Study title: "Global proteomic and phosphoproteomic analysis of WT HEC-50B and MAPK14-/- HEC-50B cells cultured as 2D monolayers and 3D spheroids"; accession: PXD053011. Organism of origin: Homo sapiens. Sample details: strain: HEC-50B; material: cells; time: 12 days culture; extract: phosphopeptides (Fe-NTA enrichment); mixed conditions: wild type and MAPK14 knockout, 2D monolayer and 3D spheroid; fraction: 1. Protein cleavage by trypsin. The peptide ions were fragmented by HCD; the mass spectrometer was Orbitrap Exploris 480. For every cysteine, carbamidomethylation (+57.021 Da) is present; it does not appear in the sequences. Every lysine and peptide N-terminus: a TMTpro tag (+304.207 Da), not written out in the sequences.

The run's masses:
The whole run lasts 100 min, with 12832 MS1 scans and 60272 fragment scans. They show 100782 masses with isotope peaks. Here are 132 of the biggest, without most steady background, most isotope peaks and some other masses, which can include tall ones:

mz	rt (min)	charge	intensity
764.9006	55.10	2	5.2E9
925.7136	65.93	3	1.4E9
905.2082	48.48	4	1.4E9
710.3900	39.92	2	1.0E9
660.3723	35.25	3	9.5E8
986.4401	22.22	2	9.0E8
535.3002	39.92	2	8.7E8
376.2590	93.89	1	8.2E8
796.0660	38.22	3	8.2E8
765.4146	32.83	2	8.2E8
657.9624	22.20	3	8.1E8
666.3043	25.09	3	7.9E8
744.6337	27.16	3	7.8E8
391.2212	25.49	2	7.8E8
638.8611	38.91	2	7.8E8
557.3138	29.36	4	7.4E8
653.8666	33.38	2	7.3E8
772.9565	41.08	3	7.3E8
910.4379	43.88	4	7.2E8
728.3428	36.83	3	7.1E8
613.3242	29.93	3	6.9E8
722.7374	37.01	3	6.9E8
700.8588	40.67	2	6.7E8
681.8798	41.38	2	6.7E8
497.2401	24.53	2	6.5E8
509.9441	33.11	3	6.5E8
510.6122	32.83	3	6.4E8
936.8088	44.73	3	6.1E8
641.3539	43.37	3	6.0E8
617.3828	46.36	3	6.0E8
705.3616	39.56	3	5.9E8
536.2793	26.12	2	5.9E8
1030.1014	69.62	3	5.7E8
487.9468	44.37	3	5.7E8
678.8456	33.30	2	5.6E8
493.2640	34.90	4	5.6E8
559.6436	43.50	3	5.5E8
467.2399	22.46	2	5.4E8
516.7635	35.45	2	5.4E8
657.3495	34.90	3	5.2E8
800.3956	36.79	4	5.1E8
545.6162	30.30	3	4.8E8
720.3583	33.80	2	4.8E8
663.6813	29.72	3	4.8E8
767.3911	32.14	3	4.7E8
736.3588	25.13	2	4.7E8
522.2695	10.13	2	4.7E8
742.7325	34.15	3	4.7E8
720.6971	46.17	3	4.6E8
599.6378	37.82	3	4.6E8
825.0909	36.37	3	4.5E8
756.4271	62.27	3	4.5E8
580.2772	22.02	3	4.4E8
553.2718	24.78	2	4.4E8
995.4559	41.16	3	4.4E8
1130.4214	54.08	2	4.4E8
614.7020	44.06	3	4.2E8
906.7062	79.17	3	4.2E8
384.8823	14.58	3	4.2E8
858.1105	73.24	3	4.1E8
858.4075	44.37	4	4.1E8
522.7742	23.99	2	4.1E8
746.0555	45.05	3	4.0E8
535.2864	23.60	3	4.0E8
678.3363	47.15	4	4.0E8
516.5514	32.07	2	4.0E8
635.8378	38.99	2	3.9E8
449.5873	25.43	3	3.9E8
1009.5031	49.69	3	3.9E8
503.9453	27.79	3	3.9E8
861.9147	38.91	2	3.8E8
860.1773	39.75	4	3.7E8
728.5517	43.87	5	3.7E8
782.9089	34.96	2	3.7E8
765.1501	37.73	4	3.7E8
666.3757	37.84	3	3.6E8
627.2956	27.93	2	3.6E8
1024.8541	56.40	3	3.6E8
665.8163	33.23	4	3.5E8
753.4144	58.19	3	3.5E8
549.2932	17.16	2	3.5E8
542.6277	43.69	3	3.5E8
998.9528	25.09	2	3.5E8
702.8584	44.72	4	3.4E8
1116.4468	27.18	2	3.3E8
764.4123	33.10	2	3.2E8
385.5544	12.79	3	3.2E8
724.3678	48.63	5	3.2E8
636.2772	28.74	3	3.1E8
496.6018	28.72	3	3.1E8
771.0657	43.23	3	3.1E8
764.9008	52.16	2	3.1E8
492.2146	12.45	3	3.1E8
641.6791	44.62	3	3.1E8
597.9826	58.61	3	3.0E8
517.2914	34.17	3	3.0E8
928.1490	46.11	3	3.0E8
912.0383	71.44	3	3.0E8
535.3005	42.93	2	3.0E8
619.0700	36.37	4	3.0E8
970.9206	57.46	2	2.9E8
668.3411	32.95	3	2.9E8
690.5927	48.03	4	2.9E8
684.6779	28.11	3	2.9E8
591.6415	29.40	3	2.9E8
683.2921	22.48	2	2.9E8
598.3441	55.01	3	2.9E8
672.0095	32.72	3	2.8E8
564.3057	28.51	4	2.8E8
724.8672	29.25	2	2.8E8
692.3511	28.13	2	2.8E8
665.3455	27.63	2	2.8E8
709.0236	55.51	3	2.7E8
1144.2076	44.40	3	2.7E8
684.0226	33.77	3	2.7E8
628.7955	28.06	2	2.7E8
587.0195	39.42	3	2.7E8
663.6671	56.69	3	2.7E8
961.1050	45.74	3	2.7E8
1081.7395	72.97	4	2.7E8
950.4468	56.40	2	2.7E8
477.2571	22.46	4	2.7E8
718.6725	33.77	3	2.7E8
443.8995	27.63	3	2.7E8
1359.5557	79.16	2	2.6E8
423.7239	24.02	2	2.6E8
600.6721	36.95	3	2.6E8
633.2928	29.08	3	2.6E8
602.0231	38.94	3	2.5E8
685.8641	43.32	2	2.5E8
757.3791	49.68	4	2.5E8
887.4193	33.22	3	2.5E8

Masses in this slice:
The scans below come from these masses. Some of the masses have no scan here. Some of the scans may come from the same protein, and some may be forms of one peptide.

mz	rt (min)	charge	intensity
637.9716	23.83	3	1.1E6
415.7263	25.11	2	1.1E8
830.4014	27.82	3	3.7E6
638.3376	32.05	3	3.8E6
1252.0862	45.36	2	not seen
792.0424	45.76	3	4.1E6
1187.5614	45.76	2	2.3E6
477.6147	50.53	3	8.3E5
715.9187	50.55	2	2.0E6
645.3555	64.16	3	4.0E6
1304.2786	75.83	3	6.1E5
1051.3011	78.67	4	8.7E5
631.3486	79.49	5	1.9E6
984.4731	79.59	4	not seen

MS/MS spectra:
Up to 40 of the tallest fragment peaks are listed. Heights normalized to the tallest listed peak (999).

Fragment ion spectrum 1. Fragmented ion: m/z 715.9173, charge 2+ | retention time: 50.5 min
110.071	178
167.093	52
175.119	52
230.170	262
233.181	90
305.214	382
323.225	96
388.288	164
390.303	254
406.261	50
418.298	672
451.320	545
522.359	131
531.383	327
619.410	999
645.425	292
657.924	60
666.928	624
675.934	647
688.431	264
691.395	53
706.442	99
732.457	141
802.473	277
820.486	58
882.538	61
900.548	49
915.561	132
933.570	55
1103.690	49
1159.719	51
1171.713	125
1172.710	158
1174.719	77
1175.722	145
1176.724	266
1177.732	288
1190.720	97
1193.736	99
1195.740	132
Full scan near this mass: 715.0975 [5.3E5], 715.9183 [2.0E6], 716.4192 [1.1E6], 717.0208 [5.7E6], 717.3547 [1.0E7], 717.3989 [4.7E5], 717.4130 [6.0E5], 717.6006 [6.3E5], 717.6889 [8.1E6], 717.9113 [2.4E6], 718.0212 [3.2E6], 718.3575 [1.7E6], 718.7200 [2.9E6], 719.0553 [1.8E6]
Peak annotations: 451.320 = y1 | 522.359 = y2 | 619.410 = y3 | 418.298 = b1 | 531.383 = b2 | 645.425 = b3 | 688.431 = y4-H3PO4 | 802.473 = y5-H3PO4 | 915.561 = y6-H3PO4 | 882.538 = b6-H3PO4 | 390.303 = a1 | 666.928 = precursor-H3PO4 2+ | 305.214 = tag ion
Rank 1: LLNS[Phospho]PAK
Confidence: 0.99

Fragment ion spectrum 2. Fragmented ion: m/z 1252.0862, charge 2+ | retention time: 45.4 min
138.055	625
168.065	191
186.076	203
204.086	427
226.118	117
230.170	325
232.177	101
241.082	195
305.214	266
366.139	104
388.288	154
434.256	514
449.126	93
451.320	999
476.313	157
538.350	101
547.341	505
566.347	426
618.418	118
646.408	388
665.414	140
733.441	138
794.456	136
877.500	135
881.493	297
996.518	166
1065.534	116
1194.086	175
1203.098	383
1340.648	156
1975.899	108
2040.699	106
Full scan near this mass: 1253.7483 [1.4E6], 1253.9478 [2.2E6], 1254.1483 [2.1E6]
Peak annotations: 451.320 = y1 | 566.347 = y2 | 665.414 = y3 | 794.456 = y4 | 881.493 = y5 | 996.518 = y6 | 434.256 = b1 | 547.341 = b2 | 646.408 = b3 | 733.441 = b4 | 1340.648 = b11 | 1065.534 = y7-H3PO4 | 618.418 = a3 | 1203.098 = precursor-H3PO4 2+ | 305.214 = tag ion
Rank 1: ELVSSSSSGSDS[Phospho]DSEVDK
Confidence: 0.90

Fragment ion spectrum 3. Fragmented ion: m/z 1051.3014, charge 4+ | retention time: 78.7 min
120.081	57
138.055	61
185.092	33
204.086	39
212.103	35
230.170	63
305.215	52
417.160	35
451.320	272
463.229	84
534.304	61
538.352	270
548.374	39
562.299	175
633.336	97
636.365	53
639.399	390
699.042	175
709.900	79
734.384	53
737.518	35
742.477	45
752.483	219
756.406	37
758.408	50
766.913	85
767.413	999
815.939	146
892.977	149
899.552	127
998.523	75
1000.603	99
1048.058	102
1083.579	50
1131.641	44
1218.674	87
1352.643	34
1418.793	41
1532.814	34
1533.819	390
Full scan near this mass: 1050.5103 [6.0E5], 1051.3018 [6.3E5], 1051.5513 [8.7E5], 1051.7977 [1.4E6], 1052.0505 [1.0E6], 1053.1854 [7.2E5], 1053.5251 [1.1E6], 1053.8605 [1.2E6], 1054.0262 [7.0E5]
Peak annotations: 451.320 = y1 | 538.352 = y2 | 639.399 = y3 | 752.483 = y4 | 899.552 = y5 | 1000.603 = y6 | 1131.641 = y7 | 1218.674 = y8 | 737.518 = b1 | 636.365 = b6 2+ | 1418.793 = b7 | 709.900 = b7 2+ | 1533.819 = b8 | 767.413 = b8 2+ | 815.939 = b9 2+ | 892.977 = b11 2+ | 998.523 = b13 2+ | 1048.058 = b14 2+ | 1083.579 = b15 2+ | 758.408 = b8-H2O 2+ | 212.103 = int(PN) | 417.160 = int(VSDD) | 463.229 = int(PPGPN) | 562.299 = int(PPGPNV) | 120.081 = imm. F | 305.215 = tag ion
Rank 1: KFGNSEFDPPGPNVATTTVSDDVSMTFITSK
Confidence: 0.99

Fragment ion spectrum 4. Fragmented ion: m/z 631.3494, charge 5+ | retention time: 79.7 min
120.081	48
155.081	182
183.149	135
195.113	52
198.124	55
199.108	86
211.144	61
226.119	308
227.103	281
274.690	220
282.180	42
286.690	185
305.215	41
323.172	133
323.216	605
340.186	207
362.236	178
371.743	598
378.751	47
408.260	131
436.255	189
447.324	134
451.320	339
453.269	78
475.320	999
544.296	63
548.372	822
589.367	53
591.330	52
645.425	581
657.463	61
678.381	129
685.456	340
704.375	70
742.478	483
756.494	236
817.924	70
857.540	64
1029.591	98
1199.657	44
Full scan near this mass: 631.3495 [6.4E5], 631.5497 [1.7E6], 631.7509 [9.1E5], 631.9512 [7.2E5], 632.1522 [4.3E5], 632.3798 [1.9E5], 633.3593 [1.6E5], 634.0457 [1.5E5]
Peak annotations: 451.320 = y1 | 548.372 = y2 | 274.690 = y2 2+ | 645.425 = y3 | 323.216 = y3 2+ | 742.478 = y4 | 371.743 = y4 2+ | 589.367 = y9 2+ | 362.236 = b1 | 475.320 = b2 | 685.456 = b4 | 756.494 = b5 | 857.540 = b6 | 1029.591 = b8 | 1199.657 = b10-H3PO4 | 447.324 = a2 | 657.463 = a4 | 155.081 = int(PG) | 183.149 = int(IP-CO) | 195.113 = int(PP) | 199.108 = int(PE-CO) | 211.144 = int(IP) | 226.119 = int(PGA) | 227.103 = int(PE) | 282.180 = int(PLA) | 323.172 = int(PGAP) | 340.186 = int(PEL) | 436.255 = int(PGAPL) | 453.269 = int(PELL) | 305.215 = tag ion
Rank 1: GIPLATGDTS[Phospho]PEPELLPGAPLPPPK
Confidence: 0.80
Alternatives: GIPLATGDT[Phospho]SPEPELLPGAPLPPPK 0.15
The doubt is over which residue is modified.

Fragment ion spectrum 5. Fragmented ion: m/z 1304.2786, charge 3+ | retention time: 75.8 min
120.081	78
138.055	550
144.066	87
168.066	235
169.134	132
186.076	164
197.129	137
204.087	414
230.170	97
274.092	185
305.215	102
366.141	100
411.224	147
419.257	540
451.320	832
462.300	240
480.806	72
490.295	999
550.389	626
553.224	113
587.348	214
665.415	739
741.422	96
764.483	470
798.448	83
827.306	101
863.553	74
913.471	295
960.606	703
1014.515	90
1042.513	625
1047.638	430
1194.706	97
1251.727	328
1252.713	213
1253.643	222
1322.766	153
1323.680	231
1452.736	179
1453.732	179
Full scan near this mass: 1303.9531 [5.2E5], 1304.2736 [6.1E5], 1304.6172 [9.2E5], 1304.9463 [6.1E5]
Peak annotations: 451.320 = y1 | 550.389 = y2 | 665.415 = y3 | 764.483 = y4 | 863.553 = y5 | 960.606 = y6 | 480.806 = y6 2+ | 1047.638 = y7 | 1194.706 = y8 | 1251.727 = y9 | 1322.766 = y10 | 419.257 = b1 | 490.295 = b2 | 587.348 = b3 | 741.422 = b5 | 798.448 = b6 | 913.471 = b7 | 1042.513 = b8 | 1323.680 = b11 | 1452.736 = b12 | 462.300 = a2 | 1014.515 = a8 | 169.134 = int(PV-CO) | 197.129 = int(PV) | 411.224 = int(EPLA) | 553.224 = int(PPGGDE) | 120.081 = imm. F | 305.215 = tag ion | 1453.732 = b12 M+1
Rank 1: NAPPGGDEPLAETES[Phospho]ES[Phospho]EAELAGFSPVVDVK via the M+1 peak
Confidence: 0.65
Alternatives: NAPPGGDEPLAET[Phospho]ESES[Phospho]EAELAGFSPVVDVK via the M+1 peak 0.15; NAPPGGDEPLAET[Phospho]ES[Phospho]ESEAELAGFSPVVDVK via the M+1 peak 0.15
The doubt is over which residue is modified.

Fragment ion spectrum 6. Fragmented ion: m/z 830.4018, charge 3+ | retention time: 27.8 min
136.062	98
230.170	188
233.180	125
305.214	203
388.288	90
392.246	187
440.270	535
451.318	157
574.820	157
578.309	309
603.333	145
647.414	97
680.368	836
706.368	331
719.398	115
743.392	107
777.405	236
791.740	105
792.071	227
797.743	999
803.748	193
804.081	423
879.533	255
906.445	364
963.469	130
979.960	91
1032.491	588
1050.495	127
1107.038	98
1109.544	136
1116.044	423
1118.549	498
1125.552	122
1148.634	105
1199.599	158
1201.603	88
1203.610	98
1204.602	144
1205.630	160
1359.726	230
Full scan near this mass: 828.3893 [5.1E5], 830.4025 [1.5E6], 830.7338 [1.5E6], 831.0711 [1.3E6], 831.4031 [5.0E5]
Peak annotations: 451.318 = y1 | 879.533 = y5 | 440.270 = y5 2+ | 1148.634 = y8 | 574.820 = y8 2+ | 603.333 = y9 2+ | 1359.726 = y11 | 680.368 = y11 2+ | 392.246 = b1 | 578.309 = b3 | 706.368 = b4 | 777.405 = b5 | 906.445 = b6 | 963.469 = b7 | 647.414 = y3-NH3 | 743.392 = y13-H3PO4 2+ | 1032.491 = b8-H3PO4 | 797.743 = precursor-H3PO4 3+ | 305.214 = tag ion
Rank 1: SGEQAEGS[Phospho]PGGPGDSQGRK
Confidence: 0.99

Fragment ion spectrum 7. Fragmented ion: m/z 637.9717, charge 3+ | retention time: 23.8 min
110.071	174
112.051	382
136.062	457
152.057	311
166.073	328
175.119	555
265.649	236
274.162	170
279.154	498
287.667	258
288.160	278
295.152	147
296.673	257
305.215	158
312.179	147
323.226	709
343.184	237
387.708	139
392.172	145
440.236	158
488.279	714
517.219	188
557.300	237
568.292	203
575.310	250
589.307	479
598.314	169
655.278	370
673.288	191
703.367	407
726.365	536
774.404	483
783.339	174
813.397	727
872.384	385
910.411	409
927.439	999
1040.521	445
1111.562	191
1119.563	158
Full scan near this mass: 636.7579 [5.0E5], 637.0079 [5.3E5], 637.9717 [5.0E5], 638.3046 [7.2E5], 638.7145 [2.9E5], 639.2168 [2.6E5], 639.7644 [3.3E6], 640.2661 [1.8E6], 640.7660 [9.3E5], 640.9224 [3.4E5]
Peak annotations: 175.119 = y1 | 312.179 = y2 | 440.236 = y3 | 568.292 = y4 | 726.365 = y6 | 813.397 = y7 | 927.439 = y8 | 1040.521 = y9 | 1111.562 = y10 | 673.288 = b3 | 872.384 = b5 | 295.152 = y2-NH3 | 910.411 = y8-NH3 | 488.279 = b2-H3PO4 | 575.310 = b3-H3PO4 | 655.278 = b3-H2O | 703.367 = b4-H3PO4 | 783.339 = b4-H2O | 774.404 = b5-H3PO4 | 110.071 = imm. H | 305.215 = tag ion
Rank 1: S[Phospho]NSQALNSSAQQHR
Confidence: 0.99

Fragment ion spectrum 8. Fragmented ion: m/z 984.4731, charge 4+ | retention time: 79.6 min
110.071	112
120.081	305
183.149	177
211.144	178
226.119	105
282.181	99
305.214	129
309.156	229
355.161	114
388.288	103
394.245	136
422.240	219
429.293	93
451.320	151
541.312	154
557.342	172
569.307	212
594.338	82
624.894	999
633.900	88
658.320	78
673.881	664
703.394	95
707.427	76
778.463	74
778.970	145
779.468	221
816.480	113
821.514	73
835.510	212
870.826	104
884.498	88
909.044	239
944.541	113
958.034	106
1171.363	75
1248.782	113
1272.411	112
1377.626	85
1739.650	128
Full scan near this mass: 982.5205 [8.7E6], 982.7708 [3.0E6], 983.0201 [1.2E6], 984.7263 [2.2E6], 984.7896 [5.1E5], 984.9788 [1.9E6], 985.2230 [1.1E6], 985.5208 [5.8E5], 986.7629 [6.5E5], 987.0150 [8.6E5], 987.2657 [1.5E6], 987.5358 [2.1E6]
Peak annotations: 1171.363 = y9 | 1272.411 = y10 | 1739.650 = y14 | 673.881 = b6 2+ | 884.498 = b10 2+ | 958.034 = b11 2+ | 703.394 = b4-H3PO4 | 816.480 = b5-H3PO4 | 1248.782 = b6-H3PO4 | 624.894 = b6-H3PO4 2+ | 778.970 = b9-H3PO4 2+ | 835.510 = b10-H3PO4 2+ | 909.044 = b11-H3PO4 2+ | 183.149 = int(PL-CO) | 211.144 = int(PL) | 226.119 = int(PQ) | 282.181 = int(PLA) | 309.156 = int(PPN) | 355.161 = int(PQE) | 422.240 = int(PPNL) | 569.307 = int(PPNLF) | 110.071 = imm. H | 120.081 = imm. F | 305.214 = tag ion | 779.468 = b9-H3PO4 2+ M+1
Rank 1: S[Phospho]ISEIKPPNLFPLAPQEITHCHDEDDDE
Confidence: 0.50
Alternatives: SIS[Phospho]EIKPPNLFPLAPQEITHCHDEDDDE 0.40
The doubt is over which residue is modified.

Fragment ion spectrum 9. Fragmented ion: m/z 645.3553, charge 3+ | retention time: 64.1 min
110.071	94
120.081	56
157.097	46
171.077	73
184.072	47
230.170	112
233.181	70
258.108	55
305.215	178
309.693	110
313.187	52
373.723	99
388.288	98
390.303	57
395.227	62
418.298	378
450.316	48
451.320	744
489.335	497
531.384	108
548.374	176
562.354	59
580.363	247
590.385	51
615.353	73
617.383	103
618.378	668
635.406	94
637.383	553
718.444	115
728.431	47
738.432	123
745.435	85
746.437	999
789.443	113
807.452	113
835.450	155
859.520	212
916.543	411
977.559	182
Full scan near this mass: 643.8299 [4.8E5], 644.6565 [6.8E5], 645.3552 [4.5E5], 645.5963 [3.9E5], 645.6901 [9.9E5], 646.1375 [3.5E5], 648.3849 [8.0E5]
Peak annotations: 451.320 = y1 | 580.363 = y2 | 637.383 = y3 | 738.432 = y4 | 418.298 = b1 | 489.335 = b2 | 618.378 = b3 | 746.437 = b4 | 859.520 = b5 | 916.543 = b6 | 562.354 = y2-H2O | 807.452 = y5-H3PO4 | 977.559 = y7-H3PO4 | 728.431 = b4-H2O | 390.303 = a1 | 590.385 = a3 | 718.444 = a4 | 258.108 = int(EQ) | 305.215 = tag ion
Rank 1: LAEQLGLS[Phospho]TGEK
Confidence: 0.99

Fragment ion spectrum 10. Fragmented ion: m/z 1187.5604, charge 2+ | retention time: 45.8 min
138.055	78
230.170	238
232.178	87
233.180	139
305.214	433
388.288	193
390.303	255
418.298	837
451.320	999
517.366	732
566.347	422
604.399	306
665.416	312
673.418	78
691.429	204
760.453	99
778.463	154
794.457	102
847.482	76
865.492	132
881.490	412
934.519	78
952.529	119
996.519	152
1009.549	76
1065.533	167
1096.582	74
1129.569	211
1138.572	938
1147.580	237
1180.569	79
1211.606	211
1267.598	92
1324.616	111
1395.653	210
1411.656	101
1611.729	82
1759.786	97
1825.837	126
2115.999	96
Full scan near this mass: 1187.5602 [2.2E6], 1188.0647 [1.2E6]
Relative to scan 2, the neutral mass is about 129.05 Da lighter. Shared peaks include scan 2's y1, y2, y3, y4, y5 and y6. Moved by the same mass: that scan's b2 to 418.298 (b1 here), b3 to 517.366 (b2 here), b4 to 604.399 (b3 here), b11 to 1211.606 (b10 here).
Peak annotations: 451.320 = y1 | 566.347 = y2 | 665.416 = y3 | 794.457 = y4 | 881.490 = y5 | 996.519 = y6 | 418.298 = b1 | 517.366 = b2 | 604.399 = b3 | 691.429 = b4 | 778.463 = b5 | 865.492 = b6 | 952.529 = b7 | 1009.549 = b8 | 1096.582 = b9 | 1211.606 = b10 | 1065.533 = y7-H3PO4 | 1180.569 = y8-H3PO4 | 1267.598 = y9-H3PO4 | 1324.616 = y10-H3PO4 | 1411.656 = y11-H3PO4 | 1759.786 = y15-H3PO4 | 673.418 = b4-H2O | 760.453 = b5-H2O | 847.482 = b6-H2O | 934.519 = b7-H2O | 1395.653 = b12-H3PO4 | 1611.729 = b14-H3PO4 | 1825.837 = b16-H3PO4 | 390.303 = a1 | 1138.572 = precursor-H3PO4 2+ | 305.214 = tag ion
Rank 1: LVSSSSSGSDS[Phospho]DSEVDK
Confidence: 0.99

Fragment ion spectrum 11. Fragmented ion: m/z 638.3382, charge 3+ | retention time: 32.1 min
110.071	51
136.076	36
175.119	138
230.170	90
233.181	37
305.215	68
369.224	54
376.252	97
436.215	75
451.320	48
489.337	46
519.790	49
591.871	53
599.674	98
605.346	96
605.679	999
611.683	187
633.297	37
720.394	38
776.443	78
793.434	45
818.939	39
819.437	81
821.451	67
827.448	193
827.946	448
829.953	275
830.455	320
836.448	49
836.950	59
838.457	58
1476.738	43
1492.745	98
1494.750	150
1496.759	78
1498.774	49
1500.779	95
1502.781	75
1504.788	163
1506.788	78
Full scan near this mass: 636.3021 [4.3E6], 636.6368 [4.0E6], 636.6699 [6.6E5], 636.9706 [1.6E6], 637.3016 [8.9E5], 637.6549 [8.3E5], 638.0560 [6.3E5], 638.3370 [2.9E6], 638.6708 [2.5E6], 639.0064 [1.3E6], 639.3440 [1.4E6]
Peak annotations: 175.119 = y1 | 436.215 = y4 | 376.252 = b1 | 489.337 = b2 | 591.871 = b6 2+ | 633.297 = y6-H3PO4 | 720.394 = y11-H3PO4 2+ | 605.679 = precursor-H3PO4 3+ | 305.215 = tag ion
Rank 1: ALSSSKQS[Phospho]SSSR
Confidence: 0.70
Alternatives: anything else 0.30

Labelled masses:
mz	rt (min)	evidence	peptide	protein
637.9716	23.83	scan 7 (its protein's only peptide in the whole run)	S[Phospho]NSQALNSSAQQHR	ABTB2 (rests on one peptide)
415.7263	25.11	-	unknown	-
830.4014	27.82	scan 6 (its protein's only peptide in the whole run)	SGEQAEGS[Phospho]PGGPGDSQGRK	CDKN1A (rests on one peptide)
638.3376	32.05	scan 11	ALSSSKQS[Phospho]SSSR (uncertain)	SUB1, if the peptide is right
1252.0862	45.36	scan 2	ELVSSSSSGSDS[Phospho]DSEVDK	SUB1
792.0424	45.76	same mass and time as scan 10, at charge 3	LVSSSSSGSDS[Phospho]DSEVDK	SUB1
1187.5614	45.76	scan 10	LVSSSSSGSDS[Phospho]DSEVDK	SUB1
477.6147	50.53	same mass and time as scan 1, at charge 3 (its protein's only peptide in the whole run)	LLNS[Phospho]PAK	REV1 (rests on one peptide)
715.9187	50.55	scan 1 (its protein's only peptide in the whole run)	LLNS[Phospho]PAK	REV1 (rests on one peptide)
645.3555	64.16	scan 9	LAEQLGLS[Phospho]TGEK	EIF3G
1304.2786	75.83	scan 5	NAPPGGDEPLAETES[Phospho]ES[Phospho]EAELAGFSPVVDVK via the M+1 peak (site uncertain)	RETREG2
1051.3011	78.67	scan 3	KFGNSEFDPPGPNVATTTVSDDVSMTFITSK	EIF3G
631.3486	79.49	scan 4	GIPLATGDTS[Phospho]PEPELLPGAPLPPPK (site uncertain)	EIF3G
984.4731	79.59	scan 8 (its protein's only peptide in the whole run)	S[Phospho]ISEIKPPNLFPLAPQEITHCHDEDDDE (site uncertain)	NT5C2 (rests on one peptide)

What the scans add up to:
- Scans 2 and 10: 2 peptides of Activated RNA polymerase II transcriptional coactivator p15 (SUB1, P53999). These scans cover residues 6-23 of its 127 residues. Scan 11 may belong here too.
- Scans 3, 4 and 9: 3 peptides of Eukaryotic translation initiation factor 3 subunit G (EIF3G, O75821). These scans cover residues 33-57, 104-134 and 182-193 of its 320 residues.